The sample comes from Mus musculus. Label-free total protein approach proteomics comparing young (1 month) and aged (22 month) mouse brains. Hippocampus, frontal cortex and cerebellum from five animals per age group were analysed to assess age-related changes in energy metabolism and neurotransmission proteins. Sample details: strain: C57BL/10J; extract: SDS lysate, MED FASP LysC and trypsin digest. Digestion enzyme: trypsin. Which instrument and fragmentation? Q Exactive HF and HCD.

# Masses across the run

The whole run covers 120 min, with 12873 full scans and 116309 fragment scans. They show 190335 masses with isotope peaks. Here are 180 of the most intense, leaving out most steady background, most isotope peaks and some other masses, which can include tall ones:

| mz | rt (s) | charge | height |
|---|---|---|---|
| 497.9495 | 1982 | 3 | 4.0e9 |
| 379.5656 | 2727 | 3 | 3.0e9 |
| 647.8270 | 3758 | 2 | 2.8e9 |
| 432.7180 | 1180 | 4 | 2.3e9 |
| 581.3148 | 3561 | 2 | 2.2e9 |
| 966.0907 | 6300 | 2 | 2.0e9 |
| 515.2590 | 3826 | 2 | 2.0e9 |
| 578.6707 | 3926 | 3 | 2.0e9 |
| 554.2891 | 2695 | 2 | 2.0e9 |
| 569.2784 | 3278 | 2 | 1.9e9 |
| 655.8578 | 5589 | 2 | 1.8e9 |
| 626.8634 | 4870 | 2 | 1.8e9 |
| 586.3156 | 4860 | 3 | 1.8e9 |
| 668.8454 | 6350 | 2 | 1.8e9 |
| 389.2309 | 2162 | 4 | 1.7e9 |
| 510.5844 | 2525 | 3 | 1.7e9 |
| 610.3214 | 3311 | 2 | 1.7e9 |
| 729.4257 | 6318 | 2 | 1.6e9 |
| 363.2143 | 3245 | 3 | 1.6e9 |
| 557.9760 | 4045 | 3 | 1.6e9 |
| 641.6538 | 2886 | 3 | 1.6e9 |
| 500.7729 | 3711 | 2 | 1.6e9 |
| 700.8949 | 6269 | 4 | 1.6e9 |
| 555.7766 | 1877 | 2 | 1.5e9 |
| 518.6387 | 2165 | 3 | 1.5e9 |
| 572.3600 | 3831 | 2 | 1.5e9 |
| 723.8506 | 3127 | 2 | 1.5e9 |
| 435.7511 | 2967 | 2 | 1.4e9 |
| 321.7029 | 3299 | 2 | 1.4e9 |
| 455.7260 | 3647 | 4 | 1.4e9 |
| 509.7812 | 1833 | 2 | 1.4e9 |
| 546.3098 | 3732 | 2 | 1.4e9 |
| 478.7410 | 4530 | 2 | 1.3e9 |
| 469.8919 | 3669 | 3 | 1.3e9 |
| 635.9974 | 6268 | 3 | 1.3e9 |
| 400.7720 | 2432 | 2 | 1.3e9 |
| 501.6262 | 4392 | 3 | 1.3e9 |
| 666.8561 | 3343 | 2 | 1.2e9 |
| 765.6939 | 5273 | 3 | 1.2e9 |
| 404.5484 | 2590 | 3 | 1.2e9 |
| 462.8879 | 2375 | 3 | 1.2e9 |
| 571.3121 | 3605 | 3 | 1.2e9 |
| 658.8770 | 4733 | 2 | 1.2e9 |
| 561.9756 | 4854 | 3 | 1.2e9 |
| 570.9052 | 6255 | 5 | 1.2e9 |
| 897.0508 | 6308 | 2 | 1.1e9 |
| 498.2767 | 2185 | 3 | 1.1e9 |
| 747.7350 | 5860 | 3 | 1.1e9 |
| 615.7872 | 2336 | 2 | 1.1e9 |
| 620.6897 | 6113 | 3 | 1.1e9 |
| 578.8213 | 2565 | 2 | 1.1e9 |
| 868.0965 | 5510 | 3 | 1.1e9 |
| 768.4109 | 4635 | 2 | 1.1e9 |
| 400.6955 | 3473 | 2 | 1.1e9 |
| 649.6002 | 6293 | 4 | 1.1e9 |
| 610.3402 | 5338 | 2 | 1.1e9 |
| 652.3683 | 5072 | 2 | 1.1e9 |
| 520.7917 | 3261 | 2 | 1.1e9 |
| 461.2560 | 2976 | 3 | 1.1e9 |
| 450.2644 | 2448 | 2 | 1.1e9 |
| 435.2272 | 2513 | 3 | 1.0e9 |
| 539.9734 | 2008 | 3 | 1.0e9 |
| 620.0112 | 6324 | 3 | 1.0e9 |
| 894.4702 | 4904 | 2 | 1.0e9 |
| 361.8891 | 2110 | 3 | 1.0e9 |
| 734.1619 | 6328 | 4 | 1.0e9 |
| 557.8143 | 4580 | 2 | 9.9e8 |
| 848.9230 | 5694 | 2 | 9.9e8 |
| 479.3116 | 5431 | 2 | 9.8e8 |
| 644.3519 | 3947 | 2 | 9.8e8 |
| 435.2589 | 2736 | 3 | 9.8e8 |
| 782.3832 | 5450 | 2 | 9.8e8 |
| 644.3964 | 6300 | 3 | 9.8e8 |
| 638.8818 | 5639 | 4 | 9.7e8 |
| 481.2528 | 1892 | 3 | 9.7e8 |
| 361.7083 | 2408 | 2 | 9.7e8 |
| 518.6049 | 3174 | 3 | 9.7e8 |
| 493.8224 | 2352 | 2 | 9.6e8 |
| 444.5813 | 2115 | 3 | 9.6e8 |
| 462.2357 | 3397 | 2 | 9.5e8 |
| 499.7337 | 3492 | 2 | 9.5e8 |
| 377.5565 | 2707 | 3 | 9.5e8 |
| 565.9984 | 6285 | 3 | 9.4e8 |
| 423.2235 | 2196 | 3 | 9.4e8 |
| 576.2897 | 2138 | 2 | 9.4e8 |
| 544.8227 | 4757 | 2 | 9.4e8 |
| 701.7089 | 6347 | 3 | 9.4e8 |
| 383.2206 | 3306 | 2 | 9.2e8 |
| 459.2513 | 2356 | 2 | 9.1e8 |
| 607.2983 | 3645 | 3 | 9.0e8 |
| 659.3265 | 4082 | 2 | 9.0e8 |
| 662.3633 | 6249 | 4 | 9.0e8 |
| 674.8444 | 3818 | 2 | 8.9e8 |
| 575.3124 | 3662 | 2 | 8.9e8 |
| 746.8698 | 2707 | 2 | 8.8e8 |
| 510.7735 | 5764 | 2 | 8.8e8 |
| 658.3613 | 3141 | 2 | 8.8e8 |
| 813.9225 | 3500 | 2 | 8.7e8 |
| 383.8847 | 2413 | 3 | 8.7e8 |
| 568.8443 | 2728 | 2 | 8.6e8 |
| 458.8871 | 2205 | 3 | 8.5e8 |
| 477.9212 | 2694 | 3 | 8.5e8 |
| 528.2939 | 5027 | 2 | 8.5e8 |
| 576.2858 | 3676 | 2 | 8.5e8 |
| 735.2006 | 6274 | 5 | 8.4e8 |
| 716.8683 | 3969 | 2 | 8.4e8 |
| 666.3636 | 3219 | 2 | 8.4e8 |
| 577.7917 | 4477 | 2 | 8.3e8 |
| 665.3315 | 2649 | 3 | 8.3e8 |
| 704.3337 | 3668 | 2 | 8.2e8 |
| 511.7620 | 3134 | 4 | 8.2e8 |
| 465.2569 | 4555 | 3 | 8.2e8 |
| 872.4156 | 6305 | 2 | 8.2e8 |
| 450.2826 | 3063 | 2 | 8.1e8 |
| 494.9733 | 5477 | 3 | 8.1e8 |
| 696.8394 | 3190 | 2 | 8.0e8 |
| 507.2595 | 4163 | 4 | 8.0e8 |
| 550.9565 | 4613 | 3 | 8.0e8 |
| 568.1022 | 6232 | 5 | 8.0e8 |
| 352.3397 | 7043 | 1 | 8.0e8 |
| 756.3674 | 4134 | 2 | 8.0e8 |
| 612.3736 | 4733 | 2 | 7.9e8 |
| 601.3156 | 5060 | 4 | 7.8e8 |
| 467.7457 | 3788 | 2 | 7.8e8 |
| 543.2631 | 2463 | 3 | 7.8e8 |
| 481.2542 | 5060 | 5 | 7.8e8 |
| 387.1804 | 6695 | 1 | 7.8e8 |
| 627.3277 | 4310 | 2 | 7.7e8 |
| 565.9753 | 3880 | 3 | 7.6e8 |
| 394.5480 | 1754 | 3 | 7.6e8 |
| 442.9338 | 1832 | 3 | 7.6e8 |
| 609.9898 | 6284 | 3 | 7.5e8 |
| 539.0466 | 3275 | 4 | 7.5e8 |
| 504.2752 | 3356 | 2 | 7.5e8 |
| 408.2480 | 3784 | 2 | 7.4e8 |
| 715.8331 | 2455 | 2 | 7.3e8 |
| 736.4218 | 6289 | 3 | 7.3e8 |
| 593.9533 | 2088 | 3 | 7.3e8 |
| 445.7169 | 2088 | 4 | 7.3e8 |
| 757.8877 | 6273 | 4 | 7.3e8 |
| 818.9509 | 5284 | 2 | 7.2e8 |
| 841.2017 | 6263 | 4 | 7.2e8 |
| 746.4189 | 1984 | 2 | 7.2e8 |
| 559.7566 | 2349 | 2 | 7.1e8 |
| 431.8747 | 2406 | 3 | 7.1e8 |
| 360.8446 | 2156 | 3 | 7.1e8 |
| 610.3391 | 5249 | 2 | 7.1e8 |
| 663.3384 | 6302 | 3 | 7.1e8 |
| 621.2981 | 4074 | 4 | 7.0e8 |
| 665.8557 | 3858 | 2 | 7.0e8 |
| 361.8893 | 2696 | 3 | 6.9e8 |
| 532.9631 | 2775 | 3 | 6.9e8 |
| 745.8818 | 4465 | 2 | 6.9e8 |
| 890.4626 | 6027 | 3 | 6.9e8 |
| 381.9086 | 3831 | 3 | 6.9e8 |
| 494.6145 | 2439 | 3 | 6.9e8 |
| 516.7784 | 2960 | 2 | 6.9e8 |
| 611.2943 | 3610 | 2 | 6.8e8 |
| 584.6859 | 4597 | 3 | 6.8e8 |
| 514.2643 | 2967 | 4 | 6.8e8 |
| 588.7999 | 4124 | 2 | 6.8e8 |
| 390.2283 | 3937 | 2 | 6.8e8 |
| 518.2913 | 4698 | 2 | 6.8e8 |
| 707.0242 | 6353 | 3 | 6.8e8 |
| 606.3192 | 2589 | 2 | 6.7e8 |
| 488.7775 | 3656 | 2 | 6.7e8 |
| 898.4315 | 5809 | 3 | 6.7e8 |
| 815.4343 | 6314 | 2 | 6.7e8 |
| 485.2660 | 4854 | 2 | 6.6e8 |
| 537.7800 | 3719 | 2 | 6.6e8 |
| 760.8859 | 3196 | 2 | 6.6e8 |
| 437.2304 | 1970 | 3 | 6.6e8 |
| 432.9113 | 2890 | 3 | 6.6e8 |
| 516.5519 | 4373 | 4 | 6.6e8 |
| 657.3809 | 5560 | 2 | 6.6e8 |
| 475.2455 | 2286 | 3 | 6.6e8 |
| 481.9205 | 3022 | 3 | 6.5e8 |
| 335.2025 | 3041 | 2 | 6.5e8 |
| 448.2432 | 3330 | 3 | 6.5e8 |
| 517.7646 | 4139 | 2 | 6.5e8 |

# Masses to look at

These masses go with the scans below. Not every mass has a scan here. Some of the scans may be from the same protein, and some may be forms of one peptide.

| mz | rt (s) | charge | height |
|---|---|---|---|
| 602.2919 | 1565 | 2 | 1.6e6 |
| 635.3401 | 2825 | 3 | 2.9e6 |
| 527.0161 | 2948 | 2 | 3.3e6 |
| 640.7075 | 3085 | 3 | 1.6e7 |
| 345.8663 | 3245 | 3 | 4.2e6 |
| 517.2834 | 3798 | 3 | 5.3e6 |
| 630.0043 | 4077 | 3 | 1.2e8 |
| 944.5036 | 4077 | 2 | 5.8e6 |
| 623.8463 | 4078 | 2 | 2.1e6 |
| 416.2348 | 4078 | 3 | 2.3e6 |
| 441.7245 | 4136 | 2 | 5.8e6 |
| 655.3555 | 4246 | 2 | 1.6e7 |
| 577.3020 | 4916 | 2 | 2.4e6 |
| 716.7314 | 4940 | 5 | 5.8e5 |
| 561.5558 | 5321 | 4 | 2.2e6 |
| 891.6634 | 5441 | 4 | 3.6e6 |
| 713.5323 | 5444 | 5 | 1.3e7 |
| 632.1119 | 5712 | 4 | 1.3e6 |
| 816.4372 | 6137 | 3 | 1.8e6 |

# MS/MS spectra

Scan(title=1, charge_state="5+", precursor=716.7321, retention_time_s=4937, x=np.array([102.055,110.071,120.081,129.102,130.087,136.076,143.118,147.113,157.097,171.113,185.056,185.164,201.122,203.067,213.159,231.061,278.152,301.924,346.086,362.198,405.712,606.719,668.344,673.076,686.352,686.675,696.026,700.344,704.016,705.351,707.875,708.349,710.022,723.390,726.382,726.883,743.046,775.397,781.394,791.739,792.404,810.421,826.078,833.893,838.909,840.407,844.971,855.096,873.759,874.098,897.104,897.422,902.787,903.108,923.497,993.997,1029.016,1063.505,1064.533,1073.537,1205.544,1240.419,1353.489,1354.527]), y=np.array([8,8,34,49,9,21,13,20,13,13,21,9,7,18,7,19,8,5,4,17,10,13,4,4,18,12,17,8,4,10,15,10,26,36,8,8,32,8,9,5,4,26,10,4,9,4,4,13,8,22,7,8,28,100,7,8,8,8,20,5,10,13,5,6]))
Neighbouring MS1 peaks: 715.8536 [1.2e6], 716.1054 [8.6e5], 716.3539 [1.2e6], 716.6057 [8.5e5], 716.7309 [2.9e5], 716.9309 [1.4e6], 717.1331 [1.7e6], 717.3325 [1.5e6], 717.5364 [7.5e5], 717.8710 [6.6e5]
Plausible peptides:
- DDDSNFHM(+15.99)DFIVAASNLRAENYDISPADRHK | 90%
Ion assignments: immonium E 102.055, immonium H 110.071, immonium F 120.081, y1-H2O 129.102, y1-NH3 130.087, immonium Y 136.076, int(VA-CO) 143.118, y1 147.113, int(VA) 171.113, int(IV-CO) 185.164, int(IS) 201.122, a2 203.067, int(IV) 213.159, b2 231.061, y4 2+ 278.152, b3 346.086, y6 2+ 362.198, y7 2+ 405.712, y18 3+ 686.352, y19 3+ 710.022, y6 723.390, y20 3+ 743.046, y7-H2O 792.404, y7 810.421, y8 923.497, y18 2+ 1029.016, y19 2+ 1064.533, b10 1240.419, b11 1353.489

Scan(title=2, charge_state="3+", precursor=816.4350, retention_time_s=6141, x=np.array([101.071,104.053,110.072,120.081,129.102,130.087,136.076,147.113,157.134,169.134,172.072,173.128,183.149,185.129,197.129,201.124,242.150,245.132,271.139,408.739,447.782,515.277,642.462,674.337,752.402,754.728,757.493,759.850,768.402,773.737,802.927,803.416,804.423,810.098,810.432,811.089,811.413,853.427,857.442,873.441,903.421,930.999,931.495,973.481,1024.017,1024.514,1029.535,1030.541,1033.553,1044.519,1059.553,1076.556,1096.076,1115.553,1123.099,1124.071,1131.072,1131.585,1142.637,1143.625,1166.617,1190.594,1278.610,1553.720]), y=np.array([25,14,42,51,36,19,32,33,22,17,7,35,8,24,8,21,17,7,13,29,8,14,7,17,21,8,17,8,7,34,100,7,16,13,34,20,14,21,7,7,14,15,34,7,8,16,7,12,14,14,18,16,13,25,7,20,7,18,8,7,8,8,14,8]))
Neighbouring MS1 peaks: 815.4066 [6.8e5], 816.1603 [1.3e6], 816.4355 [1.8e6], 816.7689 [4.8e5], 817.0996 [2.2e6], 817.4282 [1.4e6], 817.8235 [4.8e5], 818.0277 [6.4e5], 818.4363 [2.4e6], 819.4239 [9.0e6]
Plausible peptides:
- (-17.03)-QALSGFGYRLSDQFHDILIRK | 90%
Ion assignments: immonium Q 101.071, immonium H 110.072, immonium F 120.081, y1-H2O 129.102, y1-NH3 130.087, immonium Y 136.076, y1 147.113, y7 2+ 447.782, y5 642.462, y6 757.493, p-H2O 3+ 810.432, b16 2+ 903.421, y15 2+ 930.999, b10 1076.556, b12 1278.610, b14 1553.720

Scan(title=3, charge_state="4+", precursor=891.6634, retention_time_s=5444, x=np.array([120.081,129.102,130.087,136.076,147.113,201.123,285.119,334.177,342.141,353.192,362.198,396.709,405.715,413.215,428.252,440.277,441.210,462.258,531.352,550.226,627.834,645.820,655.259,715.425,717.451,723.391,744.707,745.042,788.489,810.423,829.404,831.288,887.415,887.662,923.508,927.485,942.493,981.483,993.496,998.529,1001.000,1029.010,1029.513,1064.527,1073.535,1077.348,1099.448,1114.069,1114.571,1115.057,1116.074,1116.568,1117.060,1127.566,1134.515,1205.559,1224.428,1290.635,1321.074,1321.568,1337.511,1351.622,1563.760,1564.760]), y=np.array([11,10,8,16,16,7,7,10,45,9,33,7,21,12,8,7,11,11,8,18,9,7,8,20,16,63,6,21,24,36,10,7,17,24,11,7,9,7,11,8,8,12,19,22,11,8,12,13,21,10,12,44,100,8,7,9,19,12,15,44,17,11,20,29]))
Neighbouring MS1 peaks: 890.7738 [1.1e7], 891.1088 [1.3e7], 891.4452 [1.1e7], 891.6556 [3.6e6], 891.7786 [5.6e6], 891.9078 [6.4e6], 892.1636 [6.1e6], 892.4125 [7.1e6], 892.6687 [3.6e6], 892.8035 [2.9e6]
Relative to scan 1, the neutral mass is about 16.00 Da lighter. Recurring here: scan 1's y1, y6, y6 2+, y7, y7 2+, y8, y18 2+ and y19 2+. Moved by the same mass: scan 1's b10 to 1224.428, b11 to 1337.511.
Plausible peptides:
- DDDSNFHMDFIVAASNLRAENYDISPADRHK | 90%
Ion assignments: immonium F 120.081, y1-H2O 129.102, y1-NH3 130.087, immonium Y 136.076, y1 147.113, y6-H2O 2+ 353.192, y6 2+ 362.198, y7-H2O 2+ 396.709, y7 2+ 405.715, y3 440.277, y8 2+ 462.258, y6 723.391, y7 810.423, b7 831.288, p-NH3 4+ 887.415, p-NH3 4+ M+1 887.662, y8 923.508, y17 2+ 993.496, y18 2+ 1029.010, y18 2+ M+1 1029.513, y19 2+ 1064.527, b9 1077.348, y20 2+ 1114.069, y20 2+ M+1 1114.571, b10 1224.428, b23 2+ 1321.074, b23 2+ M+1 1321.568, b11 1337.511

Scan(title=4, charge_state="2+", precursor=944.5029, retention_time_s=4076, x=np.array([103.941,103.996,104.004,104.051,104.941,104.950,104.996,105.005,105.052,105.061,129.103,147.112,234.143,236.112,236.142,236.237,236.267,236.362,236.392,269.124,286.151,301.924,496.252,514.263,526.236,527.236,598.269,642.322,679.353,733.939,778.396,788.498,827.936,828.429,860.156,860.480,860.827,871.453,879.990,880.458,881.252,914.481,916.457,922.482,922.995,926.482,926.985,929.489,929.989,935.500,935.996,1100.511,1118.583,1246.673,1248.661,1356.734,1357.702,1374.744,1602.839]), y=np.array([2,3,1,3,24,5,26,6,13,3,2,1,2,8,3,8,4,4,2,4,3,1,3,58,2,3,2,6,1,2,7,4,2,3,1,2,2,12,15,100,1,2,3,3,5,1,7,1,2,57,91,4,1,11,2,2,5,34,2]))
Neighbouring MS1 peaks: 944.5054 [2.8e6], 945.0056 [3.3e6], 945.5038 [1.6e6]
Plausible peptides:
- ERLDQPMTEIVSRVSK | 99%
Ion assignments: immonium M 104.051, y1-H2O 129.103, y1 147.112, y2 234.143, b2-NH3 269.124, b2 286.151, b4-H2O 496.252, b4 514.263, b5 642.322, y12-NH3 2+ 679.353, b13 2+ 778.396, y7 788.498, b14 2+ 827.936, b15 2+ 871.453, y15 2+ 879.990, p-H2O 2+ 935.500, p-NH3 2+ 935.996, b9 1100.511, y11 1246.673, y12-H2O 1356.734, y12-NH3 1357.702, y12 1374.744, y14 1602.839

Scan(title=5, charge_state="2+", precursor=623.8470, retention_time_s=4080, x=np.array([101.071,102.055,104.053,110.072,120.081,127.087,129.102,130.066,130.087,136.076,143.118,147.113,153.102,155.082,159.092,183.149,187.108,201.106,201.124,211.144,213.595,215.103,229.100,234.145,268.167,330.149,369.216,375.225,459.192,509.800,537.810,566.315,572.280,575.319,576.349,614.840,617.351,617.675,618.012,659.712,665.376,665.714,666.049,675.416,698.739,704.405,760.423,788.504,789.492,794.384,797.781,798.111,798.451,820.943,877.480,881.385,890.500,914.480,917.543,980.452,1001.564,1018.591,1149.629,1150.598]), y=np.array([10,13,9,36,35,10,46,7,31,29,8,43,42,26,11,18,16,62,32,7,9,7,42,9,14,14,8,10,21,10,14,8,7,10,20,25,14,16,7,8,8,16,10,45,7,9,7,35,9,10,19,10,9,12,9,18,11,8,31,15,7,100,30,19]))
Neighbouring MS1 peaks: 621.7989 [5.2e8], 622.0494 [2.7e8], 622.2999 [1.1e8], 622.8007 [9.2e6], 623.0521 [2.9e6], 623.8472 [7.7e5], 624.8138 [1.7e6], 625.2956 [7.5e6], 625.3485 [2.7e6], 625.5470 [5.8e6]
Relative to scan 4, the neutral mass is about 641.31 Da lighter. The two peak together, so the shorter may have broken off the longer in the ion source. Recurring here: scan 4's y1, y2 and y7. Moved by the same mass: that scan's b9 to 459.192 (b4 here).
Plausible peptides:
- PMTEIVSRVSK | 99%
Ion assignments: immonium E 102.055, immonium M 104.053, y1-H2O 129.102, y1-NH3 130.087, y1 147.113, int(VS) 187.108, a2 201.106, b2 229.100, y2 234.145, b3 330.149, b4 459.192, y9 2+ 509.800, y10-H2O 2+ 566.315, b5 572.280, y10 2+ 575.319, y5 576.349, p-H2O 2+ 614.840, y6 675.416, y7 788.504, b8 914.480, y8 917.543, y9-NH3 1001.564, y9 1018.591, y10 1149.629

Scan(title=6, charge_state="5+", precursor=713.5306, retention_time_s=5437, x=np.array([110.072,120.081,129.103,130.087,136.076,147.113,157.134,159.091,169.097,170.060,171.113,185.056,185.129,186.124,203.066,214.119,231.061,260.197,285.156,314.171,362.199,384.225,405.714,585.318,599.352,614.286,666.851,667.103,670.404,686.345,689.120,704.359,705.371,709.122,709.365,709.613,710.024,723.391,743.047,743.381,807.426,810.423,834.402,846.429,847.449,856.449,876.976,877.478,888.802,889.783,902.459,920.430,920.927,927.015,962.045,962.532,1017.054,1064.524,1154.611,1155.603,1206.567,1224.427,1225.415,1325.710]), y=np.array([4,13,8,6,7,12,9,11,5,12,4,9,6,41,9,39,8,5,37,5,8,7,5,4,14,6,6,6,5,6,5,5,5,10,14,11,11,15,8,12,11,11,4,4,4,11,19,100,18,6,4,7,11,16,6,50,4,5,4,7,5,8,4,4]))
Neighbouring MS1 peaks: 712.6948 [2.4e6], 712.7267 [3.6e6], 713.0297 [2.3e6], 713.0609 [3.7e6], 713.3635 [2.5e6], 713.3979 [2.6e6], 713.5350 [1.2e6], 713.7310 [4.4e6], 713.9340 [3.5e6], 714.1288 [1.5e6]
The same neutral mass as scan 3, at another charge and at about the same time. Shared peaks include that scan's b10, y1, y6, y6 2+, y7, y7 2+ and y19 2+.
Plausible peptides:
- DDDSNFHMDFIVAASNLRAENYDISPADRHK | 90%
Ion assignments: immonium H 110.072, immonium F 120.081, y1-H2O 129.103, y1-NH3 130.087, immonium Y 136.076, y1 147.113, a2 203.066, b2 231.061, y6 2+ 362.199, y7 2+ 405.714, y18 3+ 686.345, y19 3+ 710.024, y6 723.391, y20 3+ 743.047, y20 3+ M+1 743.381, y7 810.423, y19 2+ 1064.524, b10 1224.427

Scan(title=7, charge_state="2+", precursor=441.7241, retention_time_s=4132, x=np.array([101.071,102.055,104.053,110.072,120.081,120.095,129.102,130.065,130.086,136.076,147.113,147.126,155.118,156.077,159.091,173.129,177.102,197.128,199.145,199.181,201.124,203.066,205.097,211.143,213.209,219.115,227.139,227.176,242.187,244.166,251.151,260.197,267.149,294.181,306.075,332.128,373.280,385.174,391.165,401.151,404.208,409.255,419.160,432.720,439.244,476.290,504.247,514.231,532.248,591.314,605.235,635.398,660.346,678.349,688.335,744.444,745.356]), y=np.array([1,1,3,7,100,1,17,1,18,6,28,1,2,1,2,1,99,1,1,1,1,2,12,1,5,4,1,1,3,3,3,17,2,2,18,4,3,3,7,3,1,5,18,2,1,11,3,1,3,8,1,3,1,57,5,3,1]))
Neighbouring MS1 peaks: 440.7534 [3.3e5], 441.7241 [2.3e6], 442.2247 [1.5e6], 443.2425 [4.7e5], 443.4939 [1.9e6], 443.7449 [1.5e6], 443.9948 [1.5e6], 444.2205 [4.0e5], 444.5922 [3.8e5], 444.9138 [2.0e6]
Plausible peptides:
- GFSDCLLK | 99%
Ion assignments: immonium F 120.081, y1-H2O 129.102, y1-NH3 130.086, y1 147.113, a2 177.102, int(LL-CO) 199.181, int(SD) 203.066, b2 205.097, int(LL) 227.176, y2-H2O 242.187, y2 260.197, int(SDC) 306.075, int(DCL) 332.128, y3 373.280, y7-H2O 2+ 404.208, int(SDCL) 419.160, p-H2O 2+ 432.720, y4 476.290, y5 591.314, b6-H2O 605.235, y6 678.349

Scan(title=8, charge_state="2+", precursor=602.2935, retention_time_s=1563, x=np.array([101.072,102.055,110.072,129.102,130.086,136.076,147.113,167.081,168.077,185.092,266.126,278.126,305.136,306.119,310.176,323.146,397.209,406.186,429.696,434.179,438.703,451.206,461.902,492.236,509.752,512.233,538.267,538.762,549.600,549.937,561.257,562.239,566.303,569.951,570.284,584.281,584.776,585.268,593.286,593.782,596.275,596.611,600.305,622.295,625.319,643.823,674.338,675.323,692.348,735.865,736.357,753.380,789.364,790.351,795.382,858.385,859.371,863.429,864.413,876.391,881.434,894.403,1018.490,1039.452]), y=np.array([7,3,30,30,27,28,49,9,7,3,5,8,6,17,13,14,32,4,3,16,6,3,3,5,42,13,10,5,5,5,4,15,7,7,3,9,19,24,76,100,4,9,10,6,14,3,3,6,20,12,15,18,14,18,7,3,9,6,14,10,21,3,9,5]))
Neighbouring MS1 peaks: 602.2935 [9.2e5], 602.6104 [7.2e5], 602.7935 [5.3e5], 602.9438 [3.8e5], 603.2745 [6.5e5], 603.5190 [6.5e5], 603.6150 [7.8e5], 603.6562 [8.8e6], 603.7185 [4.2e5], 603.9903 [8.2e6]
Plausible peptides:
- QGHQQLDSYK | 99%
Ion assignments: a1 101.072, immonium H 110.072, y1-H2O 129.102, y1-NH3 130.086, immonium Y 136.076, y1 147.113, b2-H2O 168.077, int(HQ) 266.126, b3-H2O 305.136, b3-NH3 306.119, y2 310.176, b3 323.146, y3 397.209, b4-NH3 434.179, b8-H2O 2+ 438.703, b4 451.206, y8 2+ 509.752, y4 512.233, y9 2+ 538.267, b5-H2O 561.257, b5-NH3 562.239, p-H2O 2+ 593.286, p-NH3 2+ 593.782, y5 625.319, b6-H2O 674.338, b6-NH3 675.323, b6 692.348, y6-NH3 736.357, y6 753.380, b7-H2O 789.364, b7-NH3 790.351, y7-H2O 863.429, y7-NH3 864.413, b8-H2O 876.391, y7 881.434, b8 894.403, y8 1018.490, b9-H2O 1039.452

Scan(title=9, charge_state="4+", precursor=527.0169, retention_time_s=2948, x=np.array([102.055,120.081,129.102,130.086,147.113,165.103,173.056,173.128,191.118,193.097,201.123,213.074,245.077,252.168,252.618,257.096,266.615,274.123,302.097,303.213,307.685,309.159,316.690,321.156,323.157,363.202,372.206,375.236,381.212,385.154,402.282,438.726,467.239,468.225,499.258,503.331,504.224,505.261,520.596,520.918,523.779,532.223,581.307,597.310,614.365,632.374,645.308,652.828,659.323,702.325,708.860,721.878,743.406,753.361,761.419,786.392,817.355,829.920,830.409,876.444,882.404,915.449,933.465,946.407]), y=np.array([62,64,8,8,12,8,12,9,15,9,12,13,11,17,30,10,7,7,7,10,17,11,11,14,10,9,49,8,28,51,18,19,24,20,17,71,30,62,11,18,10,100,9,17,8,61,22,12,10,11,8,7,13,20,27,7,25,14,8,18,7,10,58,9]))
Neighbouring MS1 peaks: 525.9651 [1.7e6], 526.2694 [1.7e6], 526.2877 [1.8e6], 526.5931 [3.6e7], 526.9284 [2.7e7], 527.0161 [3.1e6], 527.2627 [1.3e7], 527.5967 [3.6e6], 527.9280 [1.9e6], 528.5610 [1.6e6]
Plausible peptides: no reliable match

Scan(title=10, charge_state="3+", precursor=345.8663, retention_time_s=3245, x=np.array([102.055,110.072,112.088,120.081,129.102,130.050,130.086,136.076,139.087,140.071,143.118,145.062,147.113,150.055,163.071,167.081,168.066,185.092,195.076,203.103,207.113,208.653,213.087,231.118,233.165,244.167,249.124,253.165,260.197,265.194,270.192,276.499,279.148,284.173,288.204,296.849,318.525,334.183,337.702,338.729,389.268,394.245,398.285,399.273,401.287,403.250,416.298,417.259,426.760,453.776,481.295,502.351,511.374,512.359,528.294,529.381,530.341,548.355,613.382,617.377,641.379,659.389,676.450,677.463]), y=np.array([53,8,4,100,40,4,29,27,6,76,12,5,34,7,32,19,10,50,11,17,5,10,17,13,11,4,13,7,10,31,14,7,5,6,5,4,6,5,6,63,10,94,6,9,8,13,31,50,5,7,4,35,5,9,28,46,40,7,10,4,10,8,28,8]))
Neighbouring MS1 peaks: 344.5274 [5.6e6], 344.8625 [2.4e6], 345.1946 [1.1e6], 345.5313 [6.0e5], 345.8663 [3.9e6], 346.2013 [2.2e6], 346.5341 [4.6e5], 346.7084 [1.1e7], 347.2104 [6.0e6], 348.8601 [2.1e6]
Plausible peptides:
- ETEFLRLK | 99%
Ion assignments: a1 102.055, immonium R-NH3 112.088, immonium F 120.081, y1-H2O 129.102, y1-NH3 130.086, y1 147.113, a2 203.103, y3 2+ 208.653, b2-H2O 213.087, y2 260.197, y4 2+ 265.194, int(LR) 270.192, y5 2+ 338.729, y6-H2O 2+ 394.245, y3-H2O 398.285, y3-NH3 399.273, y6 2+ 403.250, y3 416.298, int(FLR) 417.259, y7 2+ 453.776, y4-H2O 511.374, y4-NH3 512.359, y4 529.381, int(FLRL) 530.341, y5 676.450

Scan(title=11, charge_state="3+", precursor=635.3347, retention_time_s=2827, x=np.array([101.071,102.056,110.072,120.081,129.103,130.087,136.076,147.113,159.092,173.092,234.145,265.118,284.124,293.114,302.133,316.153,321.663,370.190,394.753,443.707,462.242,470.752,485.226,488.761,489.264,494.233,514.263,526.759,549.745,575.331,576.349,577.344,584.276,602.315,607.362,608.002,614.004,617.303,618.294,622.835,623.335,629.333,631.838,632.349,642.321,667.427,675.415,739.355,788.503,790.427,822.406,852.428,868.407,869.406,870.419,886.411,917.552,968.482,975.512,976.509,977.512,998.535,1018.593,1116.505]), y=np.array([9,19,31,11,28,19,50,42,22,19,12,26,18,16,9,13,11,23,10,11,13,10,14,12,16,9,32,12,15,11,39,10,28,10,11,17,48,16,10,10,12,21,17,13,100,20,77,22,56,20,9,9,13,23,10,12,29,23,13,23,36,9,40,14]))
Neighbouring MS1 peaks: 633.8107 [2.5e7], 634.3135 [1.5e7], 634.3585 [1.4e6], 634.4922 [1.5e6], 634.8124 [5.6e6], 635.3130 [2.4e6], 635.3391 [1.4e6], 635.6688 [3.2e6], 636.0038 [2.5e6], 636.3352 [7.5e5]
Relative to scan 4, this peptide measures about 15.99 Da heavier. The peaks in common include that scan's b4, b5, y1, y2 and y7. Shifted by that mass: that scan's b9 to 1116.505.
Plausible peptides:
- ERLDQPM(+15.99)TEIVSRVSK | 99%
Ion assignments: immonium Q 101.071, a1 102.056, y1-H2O 129.103, y1-NH3 130.087, y1 147.113, y2 234.145, b5 2+ 321.663, b6 2+ 370.190, y7 2+ 394.753, b7 2+ 443.707, b8-H2O 2+ 485.226, b8 2+ 494.233, b4 514.263, b9-H2O 2+ 549.745, y5 576.349, p-CH4SO 3+ 614.004, y11-H2O 2+ 622.835, y11-NH3 2+ 623.335, p-H2O 3+ 629.333, y11 2+ 631.838, b5 642.321, y6 675.415, y7 788.503, b7-CH4SO 822.406, b7-H2O 868.407, b7 886.411, y8 917.552, y9 1018.593, b9 1116.505

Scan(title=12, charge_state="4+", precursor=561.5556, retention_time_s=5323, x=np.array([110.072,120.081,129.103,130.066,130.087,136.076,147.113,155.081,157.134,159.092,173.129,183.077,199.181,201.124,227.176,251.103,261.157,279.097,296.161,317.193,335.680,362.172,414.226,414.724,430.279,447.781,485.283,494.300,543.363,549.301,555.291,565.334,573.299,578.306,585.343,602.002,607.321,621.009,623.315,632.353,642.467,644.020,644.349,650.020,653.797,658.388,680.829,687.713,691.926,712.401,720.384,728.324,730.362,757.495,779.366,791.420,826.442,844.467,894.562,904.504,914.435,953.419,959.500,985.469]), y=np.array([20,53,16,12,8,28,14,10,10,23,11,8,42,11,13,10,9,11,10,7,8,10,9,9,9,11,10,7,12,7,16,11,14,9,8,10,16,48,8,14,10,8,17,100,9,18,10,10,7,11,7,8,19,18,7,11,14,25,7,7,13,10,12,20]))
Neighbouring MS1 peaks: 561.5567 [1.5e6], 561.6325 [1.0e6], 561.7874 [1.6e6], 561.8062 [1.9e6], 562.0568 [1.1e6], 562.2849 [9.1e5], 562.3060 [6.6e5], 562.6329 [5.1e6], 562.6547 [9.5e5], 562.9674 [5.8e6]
Plausible peptides:
- (-17.03)-QALSGYRLSDQFHDILIRK | 99%
Ion assignments: immonium H 110.072, immonium F 120.081, y1-H2O 129.103, y1-NH3 130.087, immonium Y 136.076, y1 147.113, a2 155.081, int(LS-CO) 173.129, b2 183.077, int(IL-CO) 199.181, int(LS) 201.124, int(IL) 227.176, b3 296.161, y7 2+ 447.781, y9 2+ 585.343, y14 3+ 602.002, y15 3+ 621.009, y5 642.467, y16 3+ 650.020, y17 3+ 687.713, y6 757.495, y7 894.562, b9 959.500
Probably co-isolated: YDWDLLAAR, charge 2, m/z 561.78; its peaks: b2 279.097, y3 317.193, y4 430.279, y5 543.363, y6 658.388, y7 844.467

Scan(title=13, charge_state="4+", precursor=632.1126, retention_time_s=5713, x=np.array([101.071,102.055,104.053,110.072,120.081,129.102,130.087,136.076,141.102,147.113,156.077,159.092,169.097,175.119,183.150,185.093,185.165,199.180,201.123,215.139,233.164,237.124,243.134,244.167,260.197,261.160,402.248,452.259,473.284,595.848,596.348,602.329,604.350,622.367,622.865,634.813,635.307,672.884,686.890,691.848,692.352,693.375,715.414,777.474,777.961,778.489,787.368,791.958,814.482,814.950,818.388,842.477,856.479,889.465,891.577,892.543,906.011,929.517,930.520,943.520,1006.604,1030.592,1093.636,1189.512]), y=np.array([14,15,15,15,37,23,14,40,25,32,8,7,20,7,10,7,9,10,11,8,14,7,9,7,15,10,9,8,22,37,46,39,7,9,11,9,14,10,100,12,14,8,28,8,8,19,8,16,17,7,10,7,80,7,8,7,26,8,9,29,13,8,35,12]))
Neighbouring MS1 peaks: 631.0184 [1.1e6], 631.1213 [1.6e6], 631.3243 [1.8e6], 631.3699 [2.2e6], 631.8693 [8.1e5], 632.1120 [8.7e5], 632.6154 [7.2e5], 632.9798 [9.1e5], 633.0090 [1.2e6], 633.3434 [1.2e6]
Plausible peptides:
- FVERTLRLAGTQPLEVLEAVQR | 90%
Ion assignments: immonium Q 101.071, immonium E 102.055, immonium F 120.081, y1 175.119, y3 402.248, y4 473.284, y5 602.329, b16 3+ 604.350, b11 2+ 622.865, b12 2+ 686.890, y6 715.414, b14 2+ 791.958, y7 814.482, p 3+ 842.477, b15 2+ 856.479, b16 2+ 906.011, y8 943.520

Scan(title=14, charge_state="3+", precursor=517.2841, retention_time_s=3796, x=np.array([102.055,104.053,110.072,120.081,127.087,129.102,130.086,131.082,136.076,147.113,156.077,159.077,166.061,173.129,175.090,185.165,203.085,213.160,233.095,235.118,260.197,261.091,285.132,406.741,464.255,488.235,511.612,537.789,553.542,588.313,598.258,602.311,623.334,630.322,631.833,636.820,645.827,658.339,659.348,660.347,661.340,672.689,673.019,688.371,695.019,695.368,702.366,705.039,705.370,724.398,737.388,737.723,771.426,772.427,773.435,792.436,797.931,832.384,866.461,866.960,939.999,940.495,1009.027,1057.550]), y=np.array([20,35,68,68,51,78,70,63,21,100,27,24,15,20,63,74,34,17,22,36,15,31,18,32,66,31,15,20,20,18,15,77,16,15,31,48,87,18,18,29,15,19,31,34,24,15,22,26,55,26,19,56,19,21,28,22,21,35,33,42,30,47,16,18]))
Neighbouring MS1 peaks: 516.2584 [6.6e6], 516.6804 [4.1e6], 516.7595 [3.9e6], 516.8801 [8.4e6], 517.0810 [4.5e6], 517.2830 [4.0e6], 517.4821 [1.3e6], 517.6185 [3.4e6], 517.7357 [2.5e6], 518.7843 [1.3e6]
Plausible peptides:
- RTRLGLDDFESLK | 99%
Ion assignments: immonium E 102.055, immonium F 120.081, y1-H2O 129.102, y1-NH3 130.086, y1 147.113, y2 260.197, b7 2+ 406.741, b8 2+ 464.255, p-NH3 3+ 511.612, b9 2+ 537.789, b10 2+ 602.311, y5 623.334, b11-H2O 2+ 636.820, b11 2+ 645.827, y12-H2O 2+ 688.371, b12 2+ 702.366, b9-NH3 1057.550

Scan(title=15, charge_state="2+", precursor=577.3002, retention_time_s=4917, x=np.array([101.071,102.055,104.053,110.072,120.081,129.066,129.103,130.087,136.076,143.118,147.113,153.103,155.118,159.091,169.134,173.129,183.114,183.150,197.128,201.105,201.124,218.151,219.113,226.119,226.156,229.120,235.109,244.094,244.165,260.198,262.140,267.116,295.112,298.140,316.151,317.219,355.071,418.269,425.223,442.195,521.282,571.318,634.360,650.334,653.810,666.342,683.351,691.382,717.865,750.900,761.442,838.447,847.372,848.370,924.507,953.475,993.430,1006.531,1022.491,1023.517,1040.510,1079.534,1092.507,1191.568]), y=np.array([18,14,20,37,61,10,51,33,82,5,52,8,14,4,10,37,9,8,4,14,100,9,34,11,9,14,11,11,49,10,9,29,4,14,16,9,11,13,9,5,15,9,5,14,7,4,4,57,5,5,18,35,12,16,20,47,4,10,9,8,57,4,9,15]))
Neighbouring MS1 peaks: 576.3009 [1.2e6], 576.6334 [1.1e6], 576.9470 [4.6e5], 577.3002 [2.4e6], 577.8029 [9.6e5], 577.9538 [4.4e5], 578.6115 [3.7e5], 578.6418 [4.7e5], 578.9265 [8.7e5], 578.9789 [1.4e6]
Plausible peptides:
- LSDFGLCTGLK | 99%
Ion assignments: immonium F 120.081, y1-H2O 129.103, y1-NH3 130.087, y1 147.113, a2 173.129, b2-H2O 183.114, b2 201.124, y2 260.198, b3-H2O 298.140, b3 316.151, y3 317.219, y4 418.269, y6 634.360, y7 691.382, y8 838.447, y9 953.475, y10-H2O 1022.491, y10 1040.510

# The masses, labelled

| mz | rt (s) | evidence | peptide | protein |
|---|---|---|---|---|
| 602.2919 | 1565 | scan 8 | QGHQQLDSYK | Uba1 |
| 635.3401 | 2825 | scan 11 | ERLDQPM(+15.99)TEIVSRVSK | Uba1 |
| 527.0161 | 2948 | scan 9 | unknown | - |
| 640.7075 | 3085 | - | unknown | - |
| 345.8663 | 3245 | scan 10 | ETEFLRLK | Stk38l (or a close relative) |
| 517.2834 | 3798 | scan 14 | RTRLGLDDFESLK | Stk38l |
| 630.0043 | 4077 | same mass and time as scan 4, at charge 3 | ERLDQPMTEIVSRVSK | Uba1 |
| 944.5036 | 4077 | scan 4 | ERLDQPMTEIVSRVSK | Uba1 |
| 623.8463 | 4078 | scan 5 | PMTEIVSRVSK | Uba1 |
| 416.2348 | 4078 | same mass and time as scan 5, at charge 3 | PMTEIVSRVSK | Uba1 |
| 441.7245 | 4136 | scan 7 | GFSDCLLK | Nrn1 |
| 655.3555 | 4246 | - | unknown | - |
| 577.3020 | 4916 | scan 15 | LSDFGLCTGLK | Stk38l (or a close relative) |
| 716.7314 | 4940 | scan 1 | DDDSNFHM(+15.99)DFIVAASNLRAENYDISPADRHK | Uba1 |
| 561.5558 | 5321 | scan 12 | (-17.03)-QALSGYRLSDQFHDILIRK | a variant or close relative of Pdcd6 |
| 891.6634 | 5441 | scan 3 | DDDSNFHMDFIVAASNLRAENYDISPADRHK | Uba1 |
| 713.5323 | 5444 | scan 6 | DDDSNFHMDFIVAASNLRAENYDISPADRHK | Uba1 |
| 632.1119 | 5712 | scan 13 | FVERTLRLAGTQPLEVLEAVQR | Uba1 |
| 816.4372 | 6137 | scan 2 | (-17.03)-QALSGFGYRLSDQFHDILIRK | Pdcd6 |

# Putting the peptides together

- Scans 1, 3, 4, 5, 6, 8, 11 and 13: 5 peptides of Ubiquitin-like modifier-activating enzyme 1 (Uba1, Q02053). These scans cover residues 672-693, 852-882, 914-923 and 1009-1024 of its 1058 residues.
- Scans 2 and 12: 2 peptides of Programmed cell death protein 6 (Pdcd6, P12815) or of its close relatives.
- Scans 10, 14 and 15: 3 peptides of Serine/threonine-protein kinase 38-like (Stk38l, Q7TSE6). These scans cover residues 74-94 and 229-239 of its 464 residues. 2 of the peptides could also come from a close relative.